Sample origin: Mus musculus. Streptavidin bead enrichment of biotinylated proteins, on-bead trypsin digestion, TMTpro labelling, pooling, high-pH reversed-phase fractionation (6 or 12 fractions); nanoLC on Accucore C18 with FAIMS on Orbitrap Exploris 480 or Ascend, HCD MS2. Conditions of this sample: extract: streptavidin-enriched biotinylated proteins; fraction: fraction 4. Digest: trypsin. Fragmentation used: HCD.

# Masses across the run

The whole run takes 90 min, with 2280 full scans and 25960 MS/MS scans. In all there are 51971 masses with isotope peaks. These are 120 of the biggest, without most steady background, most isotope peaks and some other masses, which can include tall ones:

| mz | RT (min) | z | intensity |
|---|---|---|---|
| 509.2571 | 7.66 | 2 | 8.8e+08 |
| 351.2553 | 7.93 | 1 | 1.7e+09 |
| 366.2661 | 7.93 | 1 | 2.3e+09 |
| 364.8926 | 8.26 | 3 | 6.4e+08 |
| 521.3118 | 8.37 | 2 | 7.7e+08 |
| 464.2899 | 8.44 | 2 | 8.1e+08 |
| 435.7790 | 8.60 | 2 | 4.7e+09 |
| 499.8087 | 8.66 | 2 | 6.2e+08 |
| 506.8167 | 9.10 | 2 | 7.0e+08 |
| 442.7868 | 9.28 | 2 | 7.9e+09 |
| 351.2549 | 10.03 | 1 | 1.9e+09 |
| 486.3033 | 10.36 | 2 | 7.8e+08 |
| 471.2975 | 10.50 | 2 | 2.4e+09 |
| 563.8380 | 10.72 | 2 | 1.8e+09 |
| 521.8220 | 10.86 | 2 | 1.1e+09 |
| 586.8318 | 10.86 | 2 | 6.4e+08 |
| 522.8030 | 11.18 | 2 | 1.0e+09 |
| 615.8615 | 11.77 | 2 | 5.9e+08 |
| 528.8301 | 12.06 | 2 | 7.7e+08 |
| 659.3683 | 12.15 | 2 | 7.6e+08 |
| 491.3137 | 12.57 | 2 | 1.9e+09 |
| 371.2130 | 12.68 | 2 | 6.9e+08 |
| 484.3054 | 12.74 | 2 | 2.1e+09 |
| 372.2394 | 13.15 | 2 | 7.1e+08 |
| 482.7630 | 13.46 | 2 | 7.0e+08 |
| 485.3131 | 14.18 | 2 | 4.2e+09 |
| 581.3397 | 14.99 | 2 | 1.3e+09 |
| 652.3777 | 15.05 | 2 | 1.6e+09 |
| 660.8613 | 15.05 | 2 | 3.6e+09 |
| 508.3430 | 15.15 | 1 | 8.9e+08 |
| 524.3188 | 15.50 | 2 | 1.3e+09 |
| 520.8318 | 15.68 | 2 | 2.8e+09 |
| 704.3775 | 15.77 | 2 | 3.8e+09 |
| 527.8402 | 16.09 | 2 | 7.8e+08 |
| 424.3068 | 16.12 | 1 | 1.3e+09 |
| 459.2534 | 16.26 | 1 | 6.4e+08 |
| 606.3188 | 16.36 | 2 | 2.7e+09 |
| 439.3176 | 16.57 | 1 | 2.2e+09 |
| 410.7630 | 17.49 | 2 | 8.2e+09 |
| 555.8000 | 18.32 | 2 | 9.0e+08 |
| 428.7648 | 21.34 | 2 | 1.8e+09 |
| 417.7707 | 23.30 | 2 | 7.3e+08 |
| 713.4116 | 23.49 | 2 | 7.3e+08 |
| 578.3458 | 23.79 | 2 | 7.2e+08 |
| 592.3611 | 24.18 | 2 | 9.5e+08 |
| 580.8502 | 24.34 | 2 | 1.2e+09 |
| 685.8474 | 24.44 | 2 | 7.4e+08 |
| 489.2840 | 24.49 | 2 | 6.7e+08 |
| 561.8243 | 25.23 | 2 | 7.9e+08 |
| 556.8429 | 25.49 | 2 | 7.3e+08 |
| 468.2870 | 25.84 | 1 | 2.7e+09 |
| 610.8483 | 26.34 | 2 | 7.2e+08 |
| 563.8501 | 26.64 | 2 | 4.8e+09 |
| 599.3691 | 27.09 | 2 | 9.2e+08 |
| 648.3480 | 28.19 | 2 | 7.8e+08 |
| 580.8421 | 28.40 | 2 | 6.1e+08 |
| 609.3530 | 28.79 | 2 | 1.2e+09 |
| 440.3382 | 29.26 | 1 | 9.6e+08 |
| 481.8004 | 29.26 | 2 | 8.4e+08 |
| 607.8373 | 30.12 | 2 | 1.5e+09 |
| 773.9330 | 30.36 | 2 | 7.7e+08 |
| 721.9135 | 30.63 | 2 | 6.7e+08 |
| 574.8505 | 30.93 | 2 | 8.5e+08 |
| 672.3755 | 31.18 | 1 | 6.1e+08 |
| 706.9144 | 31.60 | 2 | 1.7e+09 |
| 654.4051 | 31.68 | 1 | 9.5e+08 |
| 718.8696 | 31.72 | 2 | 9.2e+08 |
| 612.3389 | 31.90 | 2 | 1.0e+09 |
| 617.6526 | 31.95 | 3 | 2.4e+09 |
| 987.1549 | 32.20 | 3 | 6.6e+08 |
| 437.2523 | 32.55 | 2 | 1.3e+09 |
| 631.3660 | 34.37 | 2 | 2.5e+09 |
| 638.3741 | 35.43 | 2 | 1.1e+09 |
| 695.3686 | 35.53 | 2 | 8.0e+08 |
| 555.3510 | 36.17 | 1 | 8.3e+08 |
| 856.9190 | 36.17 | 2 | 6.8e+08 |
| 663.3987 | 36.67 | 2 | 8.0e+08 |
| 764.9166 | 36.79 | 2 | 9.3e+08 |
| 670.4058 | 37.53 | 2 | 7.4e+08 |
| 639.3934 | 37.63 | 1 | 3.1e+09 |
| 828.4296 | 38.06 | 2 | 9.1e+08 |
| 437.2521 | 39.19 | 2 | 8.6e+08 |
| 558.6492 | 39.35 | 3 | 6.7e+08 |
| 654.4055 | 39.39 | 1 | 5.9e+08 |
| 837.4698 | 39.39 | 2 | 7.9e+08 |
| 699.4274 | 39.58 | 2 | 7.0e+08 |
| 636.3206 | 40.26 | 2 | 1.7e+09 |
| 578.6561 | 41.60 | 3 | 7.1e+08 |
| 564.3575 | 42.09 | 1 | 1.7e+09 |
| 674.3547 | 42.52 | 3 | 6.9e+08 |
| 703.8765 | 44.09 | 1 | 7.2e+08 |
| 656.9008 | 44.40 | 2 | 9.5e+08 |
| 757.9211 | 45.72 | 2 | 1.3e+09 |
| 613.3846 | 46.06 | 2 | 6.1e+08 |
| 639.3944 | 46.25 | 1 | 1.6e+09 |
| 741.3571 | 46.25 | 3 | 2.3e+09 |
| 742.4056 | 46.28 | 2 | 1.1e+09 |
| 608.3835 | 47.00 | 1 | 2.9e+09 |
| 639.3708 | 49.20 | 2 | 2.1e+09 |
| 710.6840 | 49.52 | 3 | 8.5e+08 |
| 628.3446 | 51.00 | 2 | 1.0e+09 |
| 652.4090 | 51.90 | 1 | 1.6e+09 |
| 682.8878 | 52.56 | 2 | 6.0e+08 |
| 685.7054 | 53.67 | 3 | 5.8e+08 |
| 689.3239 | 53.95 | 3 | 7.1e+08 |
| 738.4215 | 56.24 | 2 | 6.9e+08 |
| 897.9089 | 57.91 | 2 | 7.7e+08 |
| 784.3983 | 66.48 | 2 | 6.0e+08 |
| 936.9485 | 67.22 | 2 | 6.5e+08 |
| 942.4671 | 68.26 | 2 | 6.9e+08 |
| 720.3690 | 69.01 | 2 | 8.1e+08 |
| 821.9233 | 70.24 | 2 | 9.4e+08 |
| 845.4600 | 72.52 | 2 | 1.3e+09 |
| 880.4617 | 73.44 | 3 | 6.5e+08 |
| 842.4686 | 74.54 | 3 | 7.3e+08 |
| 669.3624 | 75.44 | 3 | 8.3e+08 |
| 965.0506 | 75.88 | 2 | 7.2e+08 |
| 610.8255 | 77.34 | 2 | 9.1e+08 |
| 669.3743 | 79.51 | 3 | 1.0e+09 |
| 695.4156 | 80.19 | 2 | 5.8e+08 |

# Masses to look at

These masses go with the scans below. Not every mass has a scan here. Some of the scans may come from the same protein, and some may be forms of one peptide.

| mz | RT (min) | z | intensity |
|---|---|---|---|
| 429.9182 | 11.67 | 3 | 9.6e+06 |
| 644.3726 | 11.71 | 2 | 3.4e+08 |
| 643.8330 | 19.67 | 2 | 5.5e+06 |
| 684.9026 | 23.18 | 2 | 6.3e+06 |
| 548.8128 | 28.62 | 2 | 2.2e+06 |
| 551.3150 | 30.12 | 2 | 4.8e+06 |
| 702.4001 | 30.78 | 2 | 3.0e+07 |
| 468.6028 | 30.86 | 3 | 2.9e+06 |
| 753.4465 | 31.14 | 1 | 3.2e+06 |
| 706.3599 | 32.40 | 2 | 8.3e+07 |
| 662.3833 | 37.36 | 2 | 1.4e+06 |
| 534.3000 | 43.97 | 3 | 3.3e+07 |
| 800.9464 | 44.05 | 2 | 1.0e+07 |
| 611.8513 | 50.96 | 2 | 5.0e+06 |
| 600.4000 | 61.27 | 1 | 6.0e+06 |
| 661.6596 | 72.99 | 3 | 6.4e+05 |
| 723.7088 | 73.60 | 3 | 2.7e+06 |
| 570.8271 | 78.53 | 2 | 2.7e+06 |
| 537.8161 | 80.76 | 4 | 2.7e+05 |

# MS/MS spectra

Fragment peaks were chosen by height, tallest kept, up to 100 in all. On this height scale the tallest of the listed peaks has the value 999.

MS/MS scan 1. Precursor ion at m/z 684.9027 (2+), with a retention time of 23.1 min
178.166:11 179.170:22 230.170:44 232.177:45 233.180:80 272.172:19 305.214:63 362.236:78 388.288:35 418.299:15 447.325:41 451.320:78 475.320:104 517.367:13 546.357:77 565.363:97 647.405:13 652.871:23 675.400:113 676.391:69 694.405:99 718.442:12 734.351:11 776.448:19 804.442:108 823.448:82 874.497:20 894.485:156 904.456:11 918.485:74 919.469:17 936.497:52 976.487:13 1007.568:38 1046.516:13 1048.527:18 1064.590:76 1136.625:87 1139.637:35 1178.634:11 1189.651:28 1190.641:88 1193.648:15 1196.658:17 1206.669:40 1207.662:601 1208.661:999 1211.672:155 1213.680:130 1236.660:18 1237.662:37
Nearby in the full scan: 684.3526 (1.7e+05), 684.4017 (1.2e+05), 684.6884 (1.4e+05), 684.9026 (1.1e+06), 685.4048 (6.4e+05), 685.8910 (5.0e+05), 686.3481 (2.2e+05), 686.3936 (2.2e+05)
Annotation:
y1 +K(tmtpro): 451.32
y2 +N: 565.36
y3 +E: 694.41
y4 +E: 823.45
y5 +A: 894.49
y6 +I: 1007.57
b1 +(tmtpro)-G: 362.24
b2 +I: 475.32
b3 +A: 546.36
b4 +E: 675.40
b5 +E: 804.44
b6 +N: 918.49
a2: 447.33
a4: 647.41
a5: 776.45
prec-NH3^2: 676.39
cleaved tag: 305.21
Match: (tmtpro)-GIAEENK(tmtpro) (high)
Protein: HECT-type E3 ubiquitin transferase (Herc1, E9PZP8)

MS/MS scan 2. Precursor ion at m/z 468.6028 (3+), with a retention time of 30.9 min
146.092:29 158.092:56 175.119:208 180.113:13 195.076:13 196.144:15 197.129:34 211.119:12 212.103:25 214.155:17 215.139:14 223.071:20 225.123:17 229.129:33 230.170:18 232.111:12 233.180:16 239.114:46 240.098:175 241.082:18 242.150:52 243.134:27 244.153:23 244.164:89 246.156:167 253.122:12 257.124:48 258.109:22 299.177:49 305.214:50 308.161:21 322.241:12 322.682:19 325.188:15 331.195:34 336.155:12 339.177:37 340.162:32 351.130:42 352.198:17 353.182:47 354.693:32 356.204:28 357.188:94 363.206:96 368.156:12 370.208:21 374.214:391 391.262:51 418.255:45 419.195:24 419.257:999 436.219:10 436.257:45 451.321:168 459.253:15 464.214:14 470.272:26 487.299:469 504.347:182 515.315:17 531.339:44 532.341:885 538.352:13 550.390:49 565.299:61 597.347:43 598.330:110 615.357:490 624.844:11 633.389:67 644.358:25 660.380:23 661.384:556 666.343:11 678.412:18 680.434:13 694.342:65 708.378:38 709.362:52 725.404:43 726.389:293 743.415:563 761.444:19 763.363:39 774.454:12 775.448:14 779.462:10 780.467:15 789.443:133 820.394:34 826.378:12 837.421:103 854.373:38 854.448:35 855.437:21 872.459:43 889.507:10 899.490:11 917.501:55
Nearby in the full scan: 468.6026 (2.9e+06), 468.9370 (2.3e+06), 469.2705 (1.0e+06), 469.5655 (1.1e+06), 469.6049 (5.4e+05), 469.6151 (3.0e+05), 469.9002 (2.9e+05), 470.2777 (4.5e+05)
Annotation:
y1 +R: 175.12
y2 +A: 246.16
y3 +Q: 374.21
y4 +I: 487.30
y4^2: 244.15
y5 +Q: 615.36
y6 +Q: 743.42
y7 +E: 872.46
b1 +(tmtpro)-N: 419.26
b2 +L: 532.34
b3 +E: 661.38
b4 +Q: 789.44
b5 +Q: 917.50
y1-NH3: 158.09
y2-NH3: 229.13
y3-H2O: 356.20
y3-NH3: 357.19
y4-NH3: 470.27
y5-NH3: 598.33
y6-NH3: 726.39
y7-H2O: 854.45
y7-NH3: 855.44
b2-NH3: 515.32
b3-NH3: 644.36
b5-H2O: 899.49
a1: 391.26
a2: 504.35
a3: 633.39
a4: 761.44
a5: 889.51
internal-QI-CO: 214.16
internal-LE-CO: 215.14
internal-LE-H2O: 225.12
internal-EQ-H2O: 240.10
internal-QI: 242.15
internal-LE: 243.13
internal-QQ: 257.12
internal-EQ: 258.11
internal-QQI: 370.21
cleaved tag: 305.21
Match: (tmtpro)-NLEQQIQAR (very high)
Protein: Spectrin alpha chain, non-erythrocytic 1 (Sptan1, P16546)

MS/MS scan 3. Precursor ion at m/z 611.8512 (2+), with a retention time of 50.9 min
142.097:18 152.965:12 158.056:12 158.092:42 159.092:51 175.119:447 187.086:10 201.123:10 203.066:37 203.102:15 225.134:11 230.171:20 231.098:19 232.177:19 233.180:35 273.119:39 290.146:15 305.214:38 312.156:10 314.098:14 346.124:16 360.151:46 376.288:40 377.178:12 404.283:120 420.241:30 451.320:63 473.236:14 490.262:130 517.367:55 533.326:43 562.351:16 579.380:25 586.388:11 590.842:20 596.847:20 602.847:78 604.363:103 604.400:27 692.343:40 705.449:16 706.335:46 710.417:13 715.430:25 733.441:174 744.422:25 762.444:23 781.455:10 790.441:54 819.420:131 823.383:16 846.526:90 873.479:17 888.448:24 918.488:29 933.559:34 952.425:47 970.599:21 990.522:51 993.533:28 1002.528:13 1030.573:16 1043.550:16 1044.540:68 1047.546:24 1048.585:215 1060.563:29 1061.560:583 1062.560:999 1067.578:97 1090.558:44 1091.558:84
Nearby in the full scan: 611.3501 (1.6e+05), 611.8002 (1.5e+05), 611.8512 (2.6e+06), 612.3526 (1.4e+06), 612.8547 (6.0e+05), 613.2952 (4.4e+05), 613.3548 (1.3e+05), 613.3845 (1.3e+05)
Annotation:
y1 +R: 175.12
y2 +D: 290.15
y3 +S: 377.18
y4 +L: 490.26
y6 +SE: 706.34
y7 +L: 819.42
b1 +(tmtpro)-V: 404.28
b2 +L: 517.37
b3 +S: 604.40
b4 +E: 733.44
b5 +L: 846.53
b6 +S: 933.56
b7 +D: 1048.59
y1-NH3: 158.09
y2-NH3: 273.12
y3-NH3: 360.15
y4-NH3: 473.24
b3-H2O: 586.39
b4-H2O: 715.43
b7-H2O: 1030.57
a1: 376.29
a4: 705.45
prec-H2O^2: 602.85
cleaved tag: 305.21
Match: (tmtpro)-VLSELSDR (very high)
Protein: Gamma-tubulin complex component 6 (Tubgcp6, G5E8P0)

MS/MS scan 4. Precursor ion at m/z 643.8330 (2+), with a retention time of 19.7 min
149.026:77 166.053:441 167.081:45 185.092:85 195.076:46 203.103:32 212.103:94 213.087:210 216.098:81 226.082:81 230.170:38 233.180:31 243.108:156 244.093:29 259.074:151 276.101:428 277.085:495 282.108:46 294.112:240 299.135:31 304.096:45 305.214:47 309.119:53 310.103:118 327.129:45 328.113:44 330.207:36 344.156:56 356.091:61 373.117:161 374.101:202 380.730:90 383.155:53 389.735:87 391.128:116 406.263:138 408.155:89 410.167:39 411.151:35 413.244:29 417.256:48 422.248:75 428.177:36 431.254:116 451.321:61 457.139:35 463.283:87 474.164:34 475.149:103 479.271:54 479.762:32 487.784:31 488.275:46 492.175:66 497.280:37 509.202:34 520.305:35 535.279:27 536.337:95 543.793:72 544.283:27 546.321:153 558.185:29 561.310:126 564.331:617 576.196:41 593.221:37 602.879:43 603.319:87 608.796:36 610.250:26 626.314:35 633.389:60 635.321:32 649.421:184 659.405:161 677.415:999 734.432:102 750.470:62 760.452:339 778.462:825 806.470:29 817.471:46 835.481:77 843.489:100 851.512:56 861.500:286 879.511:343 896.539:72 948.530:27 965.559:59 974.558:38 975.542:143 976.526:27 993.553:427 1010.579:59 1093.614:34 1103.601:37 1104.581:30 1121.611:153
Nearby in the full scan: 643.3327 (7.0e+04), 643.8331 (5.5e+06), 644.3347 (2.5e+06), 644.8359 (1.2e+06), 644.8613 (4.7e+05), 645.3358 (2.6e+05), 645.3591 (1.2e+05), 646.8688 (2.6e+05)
Annotation:
y1 +M(ox): 166.05
y2 +Q: 294.11
y3 +N: 408.16
y4 +T: 509.20
y5 +T: 610.25
b1 +(tmtpro)-T: 406.26
b2 +G: 463.28
b3 +T: 564.33
b4 +L: 677.42
b5 +T: 778.46
b6 +T: 879.51
b7 +N: 993.55
b8 +Q: 1121.61
y2-H2O: 276.10
y2-NH3: 277.09
y3-CH4SO: 344.16
y3-NH3: 391.13
y4-NH3: 492.18
y5-NH3: 593.22
b3-H2O: 546.32
b4-H2O: 659.41
b5-H2O: 760.45
b6-H2O: 861.50
b7-H2O: 975.54
b7-NH3: 976.53
b8-H2O: 1103.60
b8-NH3: 1104.58
a3: 536.34
a4: 649.42
a5: 750.47
a6: 851.51
a7: 965.56
a8: 1093.61
prec-NH3^2: 635.32
internal-TT-H2O: 185.09
internal-TT: 203.10
internal-TN: 216.10
internal-NQ: 243.11
cleaved tag: 305.21
Match: (tmtpro)-TGTLTTNQM(ox) (very high)
Protein: Sarcoplasmic/endoplasmic reticulum calcium ATPase 2 (Atp2a2, O55143) (or a close relative)

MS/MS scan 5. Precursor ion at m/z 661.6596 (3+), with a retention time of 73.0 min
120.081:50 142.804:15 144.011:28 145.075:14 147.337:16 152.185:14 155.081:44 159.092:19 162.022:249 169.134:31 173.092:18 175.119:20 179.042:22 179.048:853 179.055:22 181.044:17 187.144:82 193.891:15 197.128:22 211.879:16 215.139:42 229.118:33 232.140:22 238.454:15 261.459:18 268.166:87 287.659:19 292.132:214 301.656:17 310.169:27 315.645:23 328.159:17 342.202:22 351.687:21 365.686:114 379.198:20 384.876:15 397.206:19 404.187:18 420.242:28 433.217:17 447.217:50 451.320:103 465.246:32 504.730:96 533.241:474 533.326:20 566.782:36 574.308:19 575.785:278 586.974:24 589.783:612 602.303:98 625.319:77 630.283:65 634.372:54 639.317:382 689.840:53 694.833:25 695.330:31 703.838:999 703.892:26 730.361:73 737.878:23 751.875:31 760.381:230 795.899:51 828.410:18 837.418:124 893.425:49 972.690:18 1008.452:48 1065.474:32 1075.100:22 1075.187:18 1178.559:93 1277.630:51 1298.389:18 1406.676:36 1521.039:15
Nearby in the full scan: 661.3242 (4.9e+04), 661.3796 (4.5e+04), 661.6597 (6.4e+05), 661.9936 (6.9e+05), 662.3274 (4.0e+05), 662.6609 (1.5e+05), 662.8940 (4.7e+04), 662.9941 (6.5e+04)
Annotation:
y1 +C(cam): 179.05
y2 +I: 292.13
b1 +(tmtpro)-C(cam): 465.25
b2 +H: 602.30
b2^2: 301.66
b3 +Q: 730.36
b3^2: 365.69
b4 +Y: 893.43
b4^2: 447.22
b5 +D: 1008.45
b5^2: 504.73
b6 +G: 1065.47
b6^2: 533.24
b7 +L: 1178.56
b7^2: 589.78
b8 +V: 1277.63
b8^2: 639.32
b9 +E: 1406.68
b9^2: 703.84
b10^2 +L: 760.38
b11^2 +A: 795.90
b9-H2O^2: 694.83
b9-NH3^2: 695.33
b12-H2O^2: 837.42
a2: 574.31
internal-AT-H2O: 155.08
internal-AT: 173.09
internal-TI-CO: 187.14
internal-TI-H2O: 197.13
internal-TI: 215.14
internal-VE: 229.12
internal-LVE: 342.20
Match: (tmtpro)-C(cam)HQYDGLVELATIC(cam) (very high)
Protein: Sarcoplasmic/endoplasmic reticulum calcium ATPase 2 (Atp2a2, O55143)

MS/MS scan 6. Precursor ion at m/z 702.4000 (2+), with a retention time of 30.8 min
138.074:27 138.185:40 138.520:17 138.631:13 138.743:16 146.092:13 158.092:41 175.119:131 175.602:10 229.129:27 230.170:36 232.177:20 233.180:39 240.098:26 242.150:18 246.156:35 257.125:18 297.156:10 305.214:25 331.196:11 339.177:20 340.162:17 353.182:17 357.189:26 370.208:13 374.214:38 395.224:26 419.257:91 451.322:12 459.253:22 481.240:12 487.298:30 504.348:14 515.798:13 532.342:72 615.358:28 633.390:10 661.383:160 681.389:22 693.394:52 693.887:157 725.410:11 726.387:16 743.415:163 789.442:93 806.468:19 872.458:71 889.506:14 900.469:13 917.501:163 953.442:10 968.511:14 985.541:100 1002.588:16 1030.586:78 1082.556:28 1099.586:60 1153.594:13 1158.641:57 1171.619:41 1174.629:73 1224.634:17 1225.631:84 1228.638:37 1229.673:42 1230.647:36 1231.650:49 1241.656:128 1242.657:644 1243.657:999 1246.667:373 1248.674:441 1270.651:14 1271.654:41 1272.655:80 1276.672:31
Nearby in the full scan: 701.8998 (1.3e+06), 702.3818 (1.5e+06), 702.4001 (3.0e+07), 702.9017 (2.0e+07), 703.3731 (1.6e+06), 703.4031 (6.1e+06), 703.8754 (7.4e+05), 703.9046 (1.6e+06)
Same neutral mass as scan 2, at another charge and at about the same time. The peaks in common include scan 2's b5, y1, y2, y3, y4, y5, y6 and y7.
Annotation:
y1 +R: 175.12
y2 +A: 246.16
y3 +Q: 374.21
y4 +I: 487.30
y5 +Q: 615.36
y6 +Q: 743.42
y7 +E: 872.46
y8 +L: 985.54
b1 +(tmtpro)-N: 419.26
b2 +L: 532.34
b3 +E: 661.38
b4 +Q: 789.44
b5 +Q: 917.50
b6 +I: 1030.59
b7 +Q: 1158.64
b8 +A: 1229.67
y1-NH3: 158.09
y2-NH3: 229.13
y3-NH3: 357.19
y6-NH3: 726.39
y8-NH3: 968.51
b5-NH3: 900.47
a2: 504.35
a3: 633.39
a5: 889.51
a6: 1002.59
prec-H2O^2: 693.39
prec-NH3^2: 693.89
internal-QQI: 370.21
cleaved tag: 305.21
Match: (tmtpro)-NLEQQIQAR (very high)
Protein: Spectrin alpha chain, non-erythrocytic 1 (Sptan1, P16546)

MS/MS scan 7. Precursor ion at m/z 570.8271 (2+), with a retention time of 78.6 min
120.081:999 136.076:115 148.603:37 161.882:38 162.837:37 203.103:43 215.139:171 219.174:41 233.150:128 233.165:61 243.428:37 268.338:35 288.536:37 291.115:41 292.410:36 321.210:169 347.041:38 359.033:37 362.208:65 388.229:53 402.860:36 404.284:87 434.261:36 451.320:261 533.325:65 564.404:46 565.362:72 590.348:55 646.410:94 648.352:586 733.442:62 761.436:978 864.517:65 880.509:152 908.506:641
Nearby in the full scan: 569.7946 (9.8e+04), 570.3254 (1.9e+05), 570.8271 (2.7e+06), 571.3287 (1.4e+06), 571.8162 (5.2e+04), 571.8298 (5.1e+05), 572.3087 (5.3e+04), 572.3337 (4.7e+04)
Annotation:
y2 +LT: 233.15
b1 +(tmtpro)-V: 404.28
b2 +E: 533.33
b3 +D: 648.35
b4 +L: 761.44
b5 +F: 908.51
y2-H2O: 215.14
y3-H2O: 362.21
a4: 733.44
a5: 880.51
Imm-F: 120.08
Match: (tmtpro)-VEDLFLT (high)
Protein: Spectrin alpha chain, non-erythrocytic 1 (Sptan1, P16546)

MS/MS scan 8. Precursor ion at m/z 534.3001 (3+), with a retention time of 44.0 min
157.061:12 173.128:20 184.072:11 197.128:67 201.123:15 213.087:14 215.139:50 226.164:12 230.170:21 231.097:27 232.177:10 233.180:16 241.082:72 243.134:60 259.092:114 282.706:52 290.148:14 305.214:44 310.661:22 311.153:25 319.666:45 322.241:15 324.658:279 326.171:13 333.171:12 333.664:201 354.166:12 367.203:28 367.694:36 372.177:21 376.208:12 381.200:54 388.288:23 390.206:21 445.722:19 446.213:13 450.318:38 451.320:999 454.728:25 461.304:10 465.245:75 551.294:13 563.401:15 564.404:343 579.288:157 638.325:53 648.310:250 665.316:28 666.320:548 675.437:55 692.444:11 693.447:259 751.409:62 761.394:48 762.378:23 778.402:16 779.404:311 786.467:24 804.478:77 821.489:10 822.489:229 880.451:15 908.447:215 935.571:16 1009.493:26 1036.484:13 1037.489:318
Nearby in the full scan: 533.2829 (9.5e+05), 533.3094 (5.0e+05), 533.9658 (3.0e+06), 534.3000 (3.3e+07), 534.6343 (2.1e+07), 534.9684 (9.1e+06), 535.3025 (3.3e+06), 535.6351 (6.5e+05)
Annotation:
y1 +K(tmtpro): 451.32
y1^2: 226.16
y2 +I: 564.40
y2^2: 282.71
y3 +E: 693.45
y4 +E: 822.49
y5 +L: 935.57
b1 +(tmtpro)-C(cam): 465.25
b2 +N: 579.29
b3 +S: 666.32
b4 +L: 779.40
b5 +E: 908.45
b6 +E: 1037.49
y3-H2O: 675.44
y4-H2O: 804.48
b3-H2O: 648.31
b4-H2O: 761.39
b4-NH3: 762.38
a2: 551.29
a3: 638.33
a4: 751.41
a5: 880.45
a6: 1009.49
internal-SL-CO: 173.13
internal-SL: 201.12
internal-LE-CO: 215.14
internal-EE-CO: 231.10
internal-EE-H2O: 241.08
internal-LE: 243.13
internal-EE: 259.09
internal-LEE-H2O: 354.17
internal-LEE: 372.18
cleaved tag: 305.21
Match: (tmtpro)-C(cam)NSLEEIK(tmtpro) (very high)
Protein: Spectrin alpha chain, non-erythrocytic 1 (Sptan1, P16546)

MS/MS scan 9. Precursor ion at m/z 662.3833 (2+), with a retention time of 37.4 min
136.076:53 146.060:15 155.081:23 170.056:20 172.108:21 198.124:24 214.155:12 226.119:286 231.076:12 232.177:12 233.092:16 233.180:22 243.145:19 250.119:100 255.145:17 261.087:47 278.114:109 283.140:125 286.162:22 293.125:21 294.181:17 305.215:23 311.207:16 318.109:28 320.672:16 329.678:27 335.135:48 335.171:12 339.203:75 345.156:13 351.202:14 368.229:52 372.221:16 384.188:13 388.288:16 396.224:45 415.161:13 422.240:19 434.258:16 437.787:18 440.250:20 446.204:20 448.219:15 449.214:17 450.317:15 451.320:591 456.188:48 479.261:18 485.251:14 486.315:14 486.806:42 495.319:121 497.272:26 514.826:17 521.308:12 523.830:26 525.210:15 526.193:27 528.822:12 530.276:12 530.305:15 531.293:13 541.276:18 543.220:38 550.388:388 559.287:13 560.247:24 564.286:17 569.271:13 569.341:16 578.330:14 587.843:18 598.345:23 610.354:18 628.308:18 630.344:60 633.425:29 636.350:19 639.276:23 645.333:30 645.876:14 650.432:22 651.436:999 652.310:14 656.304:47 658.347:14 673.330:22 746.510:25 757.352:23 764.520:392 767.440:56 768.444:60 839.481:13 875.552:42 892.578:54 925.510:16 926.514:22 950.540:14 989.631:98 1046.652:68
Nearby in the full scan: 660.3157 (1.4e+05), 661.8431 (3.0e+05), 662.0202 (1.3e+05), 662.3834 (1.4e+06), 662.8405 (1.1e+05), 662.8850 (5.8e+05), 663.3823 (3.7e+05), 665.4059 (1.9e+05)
Annotation:
y1 +K(tmtpro): 451.32
y2 +V: 550.39
y3 +T: 651.44
y4 +I: 764.52
y5 +Q: 892.58
y6 +P: 989.63
y6^2: 495.32
y7 +G: 1046.65
y7^2: 523.83
b2 +NY: 278.11
b3 +G: 335.14
b5 +PQ: 560.25
b6 +I: 673.33
y3-H2O: 633.43
y4-H2O: 746.51
y5-NH3: 875.55
y5-H2O^2: 437.79
y6-H2O^2: 486.32
y6-NH3^2: 486.81
y7-H2O^2: 514.83
b2-NH3: 261.09
b3-NH3: 318.11
b4-NH3: 415.16
b5-NH3: 543.22
b6-NH3: 656.30
b7-NH3: 757.35
a2: 250.12
a6: 645.33
internal-GP: 155.08
internal-PQ-CO: 198.12
internal-PQ: 226.12
internal-GPQ: 283.14
internal-PQI: 339.20
internal-GPQI: 396.22
internal-PQIT: 440.25
internal-YGPQ: 446.20
Imm-Y: 136.08
cleaved tag: 305.22
Match: NYGPQITVK(tmtpro) (very high)
Protein: HECT-type E3 ubiquitin transferase (Herc1, E9PZP8)

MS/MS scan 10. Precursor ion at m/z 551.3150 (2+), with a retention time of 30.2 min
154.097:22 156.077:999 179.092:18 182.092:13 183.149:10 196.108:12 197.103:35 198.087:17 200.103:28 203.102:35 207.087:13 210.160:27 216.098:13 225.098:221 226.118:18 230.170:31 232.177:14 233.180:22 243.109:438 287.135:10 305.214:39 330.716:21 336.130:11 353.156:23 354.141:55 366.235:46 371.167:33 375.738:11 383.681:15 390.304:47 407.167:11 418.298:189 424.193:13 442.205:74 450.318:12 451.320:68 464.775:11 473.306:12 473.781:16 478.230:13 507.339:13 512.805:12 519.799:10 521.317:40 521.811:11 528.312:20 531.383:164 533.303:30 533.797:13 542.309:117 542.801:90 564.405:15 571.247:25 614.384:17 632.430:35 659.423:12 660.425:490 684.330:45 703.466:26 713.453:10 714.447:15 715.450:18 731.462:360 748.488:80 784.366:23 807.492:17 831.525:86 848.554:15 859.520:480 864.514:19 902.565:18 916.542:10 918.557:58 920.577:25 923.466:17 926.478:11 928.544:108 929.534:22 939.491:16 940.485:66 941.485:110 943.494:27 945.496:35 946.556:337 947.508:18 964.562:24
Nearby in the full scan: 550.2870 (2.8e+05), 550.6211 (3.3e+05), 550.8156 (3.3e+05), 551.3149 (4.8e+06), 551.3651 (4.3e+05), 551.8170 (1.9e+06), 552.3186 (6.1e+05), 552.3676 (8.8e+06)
Annotation:
y1 +H: 156.08
y2 +S: 243.11
y3 +Q: 371.17
y4 +A: 442.21
y5 +E: 571.25
y6 +L: 684.33
b1 +(tmtpro)-L: 418.30
b2 +L: 531.38
b3 +E: 660.43
b4 +A: 731.46
b5 +Q: 859.52
b6 +S: 946.56
y2-H2O: 225.10
y3-H2O: 353.16
y3-NH3: 354.14
y4-H2O: 424.19
b4-H2O: 713.45
b6-H2O: 928.54
b6-NH3: 929.53
a1: 390.30
a3: 632.43
a4: 703.47
a5: 831.53
a6: 918.56
prec-H2O^2: 542.31
prec-NH3^2: 542.80
internal-QS-H2O: 198.09
internal-AQ: 200.10
internal-QS: 216.10
internal-AQS: 287.14
cleaved tag: 305.21
Match: (tmtpro)-LLEAQSH (very high)
Protein: Spectrin alpha chain, non-erythrocytic 1 (Sptan1, P16546)

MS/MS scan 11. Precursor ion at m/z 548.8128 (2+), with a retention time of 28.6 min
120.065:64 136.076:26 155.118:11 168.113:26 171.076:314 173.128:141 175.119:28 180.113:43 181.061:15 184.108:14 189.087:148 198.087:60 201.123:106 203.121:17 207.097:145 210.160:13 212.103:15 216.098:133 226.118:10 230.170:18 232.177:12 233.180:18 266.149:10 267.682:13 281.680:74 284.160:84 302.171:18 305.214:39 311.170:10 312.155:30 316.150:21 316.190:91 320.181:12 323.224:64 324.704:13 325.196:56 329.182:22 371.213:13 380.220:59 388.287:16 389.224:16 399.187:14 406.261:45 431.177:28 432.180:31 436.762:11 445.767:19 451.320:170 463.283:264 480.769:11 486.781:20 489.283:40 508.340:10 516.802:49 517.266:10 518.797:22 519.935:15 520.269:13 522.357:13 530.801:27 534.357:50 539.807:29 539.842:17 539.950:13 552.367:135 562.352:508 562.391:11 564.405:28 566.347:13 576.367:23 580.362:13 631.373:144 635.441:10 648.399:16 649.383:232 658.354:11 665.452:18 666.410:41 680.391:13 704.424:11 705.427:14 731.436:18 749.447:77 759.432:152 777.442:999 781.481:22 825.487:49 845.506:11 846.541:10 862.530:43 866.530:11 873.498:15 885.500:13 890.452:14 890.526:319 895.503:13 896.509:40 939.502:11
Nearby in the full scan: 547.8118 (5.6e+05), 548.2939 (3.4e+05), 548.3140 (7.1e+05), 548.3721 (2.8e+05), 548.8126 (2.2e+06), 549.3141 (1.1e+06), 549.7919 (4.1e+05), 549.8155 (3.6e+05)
Annotation:
y1 +T: 120.07
y2 +S: 207.10
y3 +L: 320.18
b1 +(tmtpro)-T: 406.26
b2 +G: 463.28
b3 +V: 562.35
b4 +S: 649.38
b5 +Q: 777.44
b6 +L: 890.53
y2-H2O: 189.09
y3-H2O: 302.17
y5-H2O: 517.27
b4-H2O: 631.37
b5-H2O: 759.43
b6-NH3: 873.50
a3: 534.36
a5: 749.45
a6: 862.53
prec-H2O^2: 539.81
internal-LS-CO: 173.13
internal-SQ-H2O: 198.09
internal-LS: 201.12
internal-SQ: 216.10
internal-SQL-H2O: 311.17
internal-SQL: 329.18
cleaved tag: 305.21
Match: (tmtpro)-TGVSQLST (very high)
Protein: HECT-type E3 ubiquitin transferase (Herc1, E9PZP8)

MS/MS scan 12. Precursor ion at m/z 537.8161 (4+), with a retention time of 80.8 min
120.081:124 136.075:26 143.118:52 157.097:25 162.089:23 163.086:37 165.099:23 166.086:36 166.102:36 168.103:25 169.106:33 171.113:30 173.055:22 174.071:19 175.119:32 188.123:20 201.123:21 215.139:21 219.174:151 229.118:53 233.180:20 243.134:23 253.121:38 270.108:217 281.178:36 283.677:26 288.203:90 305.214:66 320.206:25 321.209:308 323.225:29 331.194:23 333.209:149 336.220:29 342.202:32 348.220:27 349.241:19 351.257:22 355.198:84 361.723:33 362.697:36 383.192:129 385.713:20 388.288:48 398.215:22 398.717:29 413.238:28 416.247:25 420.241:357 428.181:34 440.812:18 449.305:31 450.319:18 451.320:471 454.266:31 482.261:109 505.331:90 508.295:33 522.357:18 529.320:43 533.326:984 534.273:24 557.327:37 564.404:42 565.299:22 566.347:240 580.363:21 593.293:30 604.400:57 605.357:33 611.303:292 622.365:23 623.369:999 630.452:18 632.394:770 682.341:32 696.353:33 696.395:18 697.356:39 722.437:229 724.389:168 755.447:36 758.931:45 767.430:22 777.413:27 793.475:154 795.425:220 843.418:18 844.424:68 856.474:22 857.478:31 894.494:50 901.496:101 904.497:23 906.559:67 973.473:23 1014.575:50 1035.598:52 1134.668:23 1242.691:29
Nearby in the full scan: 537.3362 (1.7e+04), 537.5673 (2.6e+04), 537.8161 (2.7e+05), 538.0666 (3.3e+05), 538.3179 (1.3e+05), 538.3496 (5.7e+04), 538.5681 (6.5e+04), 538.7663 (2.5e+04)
Annotation:
y1 +K(tmtpro): 451.32
y2 +D: 566.35
y2^2: 283.68
y3 +G: 623.37
y4 +V: 722.44
y4^2: 361.72
y5 +A: 793.48
y6 +I: 906.56
y7 +E: 1035.60
y8 +V: 1134.67
y12^2: 758.93
b1 +(tmtpro)-D: 420.24
b2 +I: 533.33
b3 +V: 632.39
b6 +PGD: 901.50
b7 +I: 1014.58
b9 +VE: 1242.69
y3-H2O: 605.36
a2: 505.33
a3: 604.40
internal-AV-CO: 143.12
internal-VG: 157.10
internal-AV: 171.11
internal-GD: 173.06
internal-DI-CO: 201.12
internal-EI-CO: 215.14
internal-DI: 229.12
internal-EI: 243.13
internal-PGD: 270.11
internal-IVE: 342.20
internal-PGDI: 383.19
internal-VEIA: 413.24
internal-PGDIV: 482.26
internal-PGDIVE: 611.30
cleaved tag: 305.21
Match: (tmtpro)-DIVPGDIVEIAVGDK(tmtpro) (very high)
Protein: Sarcoplasmic/endoplasmic reticulum calcium ATPase 2 (Atp2a2, O55143)

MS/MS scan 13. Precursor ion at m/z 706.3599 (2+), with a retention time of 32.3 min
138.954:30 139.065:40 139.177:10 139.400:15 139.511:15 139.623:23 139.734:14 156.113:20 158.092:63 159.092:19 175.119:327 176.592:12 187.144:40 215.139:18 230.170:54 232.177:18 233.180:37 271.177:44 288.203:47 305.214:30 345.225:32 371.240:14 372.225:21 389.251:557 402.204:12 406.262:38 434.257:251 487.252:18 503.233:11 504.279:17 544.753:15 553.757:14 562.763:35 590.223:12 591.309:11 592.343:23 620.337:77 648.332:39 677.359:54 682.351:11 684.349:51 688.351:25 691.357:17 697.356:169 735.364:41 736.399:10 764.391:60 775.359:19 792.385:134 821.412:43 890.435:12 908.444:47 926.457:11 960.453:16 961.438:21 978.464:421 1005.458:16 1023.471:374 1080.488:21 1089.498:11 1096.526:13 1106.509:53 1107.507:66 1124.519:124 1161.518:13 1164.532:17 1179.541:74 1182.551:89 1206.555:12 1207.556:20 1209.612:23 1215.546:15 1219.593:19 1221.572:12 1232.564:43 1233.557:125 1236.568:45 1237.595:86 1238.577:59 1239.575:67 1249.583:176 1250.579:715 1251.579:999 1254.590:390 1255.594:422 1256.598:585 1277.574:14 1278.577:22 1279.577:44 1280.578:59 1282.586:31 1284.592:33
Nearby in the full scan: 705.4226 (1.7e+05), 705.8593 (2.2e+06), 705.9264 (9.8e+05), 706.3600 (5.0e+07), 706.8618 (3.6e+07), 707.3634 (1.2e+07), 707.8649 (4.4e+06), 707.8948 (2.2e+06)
Annotation:
y1 +R: 175.12
y2 +L: 288.20
y3 +T: 389.25
y4 +D: 504.28
y5 +S: 591.31
y6 +G: 648.33
y7 +S: 735.36
y8 +G: 792.39
y9 +W: 978.46
b1 +(tmtpro)-E: 434.26
b2 +W: 620.34
b3 +G: 677.36
b4 +S: 764.39
b5 +G: 821.41
b6 +S: 908.44
b7 +D: 1023.47
b8 +T: 1124.52
b9 +L: 1237.60
y1-NH3: 158.09
y2-NH3: 271.18
y3-H2O: 371.24
y3-NH3: 372.23
y4-NH3: 487.25
y8-NH3: 775.36
y9-H2O: 960.45
y9-NH3: 961.44
b6-H2O: 890.44
b7-H2O: 1005.46
b8-H2O: 1106.51
b9-H2O: 1219.59
a1: 406.26
a2: 592.34
a4: 736.40
a8: 1096.53
a9: 1209.61
prec-H2O^2: 697.36
internal-TL-CO: 187.14
internal-TL: 215.14
Imm-W: 159.09
cleaved tag: 305.21
b8-H2O 13C: 1107.51
Match: (tmtpro)-EWGSGSDTLR (very high)
Protein: Sarcoplasmic/endoplasmic reticulum calcium ATPase 2 (Atp2a2, O55143)

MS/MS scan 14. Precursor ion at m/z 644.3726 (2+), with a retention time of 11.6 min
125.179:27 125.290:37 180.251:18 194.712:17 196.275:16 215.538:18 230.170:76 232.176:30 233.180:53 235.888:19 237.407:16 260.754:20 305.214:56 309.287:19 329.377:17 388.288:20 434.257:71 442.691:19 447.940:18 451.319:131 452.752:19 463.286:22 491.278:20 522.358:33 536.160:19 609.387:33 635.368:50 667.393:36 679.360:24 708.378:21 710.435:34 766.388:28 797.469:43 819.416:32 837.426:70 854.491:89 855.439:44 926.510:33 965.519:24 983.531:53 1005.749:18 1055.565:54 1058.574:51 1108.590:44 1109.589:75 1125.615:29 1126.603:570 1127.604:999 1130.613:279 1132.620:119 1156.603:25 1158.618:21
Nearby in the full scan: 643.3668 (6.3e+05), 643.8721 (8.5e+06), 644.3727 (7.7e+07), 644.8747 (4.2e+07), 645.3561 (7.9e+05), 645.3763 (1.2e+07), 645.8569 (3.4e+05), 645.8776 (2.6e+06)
Annotation:
y1 +K(tmtpro): 451.32
y2 +A: 522.36
y3 +S: 609.39
y4 +T: 710.44
y5 +S: 797.47
y6 +G: 854.49
b1 +(tmtpro)-E: 434.26
b2 +G: 491.28
b4 +ST: 679.36
b5 +S: 766.39
b6 +A: 837.43
b6-H2O: 819.42
a2: 463.29
prec-H2O^2: 635.37
cleaved tag: 305.21
Match: (tmtpro)-EGSTSAK(tmtpro) (very high)
Protein: HECT-type E3 ubiquitin transferase (Herc1, E9PZP8)

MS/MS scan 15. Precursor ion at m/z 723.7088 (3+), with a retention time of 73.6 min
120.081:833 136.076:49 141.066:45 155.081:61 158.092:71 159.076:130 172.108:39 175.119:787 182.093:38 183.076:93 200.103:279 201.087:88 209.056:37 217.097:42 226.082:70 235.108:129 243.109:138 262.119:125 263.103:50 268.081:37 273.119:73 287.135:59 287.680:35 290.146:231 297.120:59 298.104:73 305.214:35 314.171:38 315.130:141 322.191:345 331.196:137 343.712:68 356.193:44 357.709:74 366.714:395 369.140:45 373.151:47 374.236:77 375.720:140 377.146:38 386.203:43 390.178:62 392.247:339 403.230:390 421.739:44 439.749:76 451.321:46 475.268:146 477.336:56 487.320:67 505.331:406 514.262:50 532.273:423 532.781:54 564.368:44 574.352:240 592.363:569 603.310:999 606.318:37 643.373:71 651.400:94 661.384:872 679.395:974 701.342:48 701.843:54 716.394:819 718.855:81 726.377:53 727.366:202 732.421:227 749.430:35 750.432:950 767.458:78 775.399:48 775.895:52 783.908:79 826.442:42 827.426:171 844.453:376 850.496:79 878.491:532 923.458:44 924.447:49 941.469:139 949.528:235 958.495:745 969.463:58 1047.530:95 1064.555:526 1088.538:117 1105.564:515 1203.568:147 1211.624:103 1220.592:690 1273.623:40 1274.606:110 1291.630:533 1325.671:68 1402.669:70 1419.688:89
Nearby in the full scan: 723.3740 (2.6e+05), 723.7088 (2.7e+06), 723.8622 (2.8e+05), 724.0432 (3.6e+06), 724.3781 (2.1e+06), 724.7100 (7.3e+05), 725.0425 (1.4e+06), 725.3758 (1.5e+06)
Annotation:
y1 +R: 175.12
y2 +D: 290.15
y3 +L: 403.23
y4 +E: 532.27
y5 +A: 603.31
y6 +L: 716.39
y7 +Q: 844.45
y8 +N: 958.50
y9 +F: 1105.56
y10 +D: 1220.59
y11 +A: 1291.63
y12 +Q: 1419.69
b1 +(tmtpro)-S: 392.25
b2 +L: 505.33
b3 +S: 592.36
b4 +S: 679.40
b5 +A: 750.43
b6 +Q: 878.49
b7 +A: 949.53
b8 +D: 1064.56
b9 +F: 1211.62
b10 +N: 1325.67
y1-NH3: 158.09
y2-NH3: 273.12
y3-NH3: 386.20
y4-H2O: 514.26
y7-H2O: 826.44
y7-NH3: 827.43
y8-NH3: 941.47
y9-NH3: 1088.54
y10-NH3: 1203.57
y11-H2O: 1273.62
y11-NH3: 1274.61
y12-NH3: 1402.67
y12-H2O^2: 701.34
b2-H2O: 487.32
b3-H2O: 574.35
b4-H2O: 661.38
b5-H2O: 732.42
b8-NH3: 1047.53
a2: 477.34
a3: 564.37
a4: 651.40
a6: 850.50
internal-SA-H2O: 141.07
internal-SA: 159.08
internal-AQ-CO: 172.11
internal-AE-H2O: 183.08
internal-AQ: 200.10
internal-AE: 201.09
internal-DF-CO: 235.11
internal-NQ: 243.11
internal-FN: 262.12
internal-DF: 263.10
internal-SAQ: 287.14
internal-LAE: 314.17
internal-QAD: 315.13
internal-NQL: 356.19
internal-DFN: 377.15
internal-FNQ: 390.18
Imm-F: 120.08
cleaved tag: 305.21
y12-H2O^2 13C: 701.84
Match: (tmtpro)-SLSSAQADFNQLAELDR (very high)
Protein: Spectrin alpha chain, non-erythrocytic 1 (Sptan1, P16546)

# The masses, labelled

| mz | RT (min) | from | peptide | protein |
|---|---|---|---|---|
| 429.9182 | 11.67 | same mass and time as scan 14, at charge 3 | (tmtpro)-EGSTSAK(tmtpro) | Herc1 |
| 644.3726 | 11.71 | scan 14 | (tmtpro)-EGSTSAK(tmtpro) | Herc1 |
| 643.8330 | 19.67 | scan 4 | (tmtpro)-TGTLTTNQM(ox) | Atp2a2 (or a close relative) |
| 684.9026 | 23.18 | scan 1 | (tmtpro)-GIAEENK(tmtpro) | Herc1 |
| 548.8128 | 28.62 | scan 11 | (tmtpro)-TGVSQLST | Herc1 |
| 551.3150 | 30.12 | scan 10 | (tmtpro)-LLEAQSH | Sptan1 |
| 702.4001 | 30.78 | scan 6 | (tmtpro)-NLEQQIQAR | Sptan1 |
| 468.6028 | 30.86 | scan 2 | (tmtpro)-NLEQQIQAR | Sptan1 |
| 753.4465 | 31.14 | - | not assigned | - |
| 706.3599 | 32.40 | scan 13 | (tmtpro)-EWGSGSDTLR | Atp2a2 |
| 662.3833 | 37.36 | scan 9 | NYGPQITVK(tmtpro) | Herc1 |
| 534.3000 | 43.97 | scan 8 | (tmtpro)-C(cam)NSLEEIK(tmtpro) | Sptan1 |
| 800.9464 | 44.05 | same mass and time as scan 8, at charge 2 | (tmtpro)-C(cam)NSLEEIK(tmtpro) | Sptan1 |
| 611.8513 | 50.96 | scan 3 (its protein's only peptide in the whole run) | (tmtpro)-VLSELSDR | Tubgcp6 (rests on one peptide) |
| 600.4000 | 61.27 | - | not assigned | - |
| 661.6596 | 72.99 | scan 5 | (tmtpro)-C(cam)HQYDGLVELATIC(cam) | Atp2a2 |
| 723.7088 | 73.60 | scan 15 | (tmtpro)-SLSSAQADFNQLAELDR | Sptan1 |
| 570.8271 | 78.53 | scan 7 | (tmtpro)-VEDLFLT | Sptan1 |
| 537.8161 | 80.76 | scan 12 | (tmtpro)-DIVPGDIVEIAVGDK(tmtpro) | Atp2a2 |

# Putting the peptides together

- Scans 1, 9, 11 and 14: 4 peptides of HECT-type E3 ubiquitin transferase (Herc1, E9PZP8). These scans cover residues 1802-1809, 2338-2344, 3317-3323 and 4467-4475 of its 4859 residues.
- Scans 2, 6, 7, 8, 10 and 15: 5 peptides of Spectrin alpha chain, non-erythrocytic 1 (Sptan1, P16546). These scans cover residues 2079-2085, 2089-2095, 2120-2127, 2139-2155 and 2307-2315 of its 2472 residues.
- Scans 4, 5, 12 and 13: 4 peptides of Sarcoplasmic/endoplasmic reticulum calcium ATPase 2 (Atp2a2, O55143). These scans cover residues 144-158, 353-361, 404-417 and 550-559 of its 1044 residues. 1 of the peptides could also come from a close relative.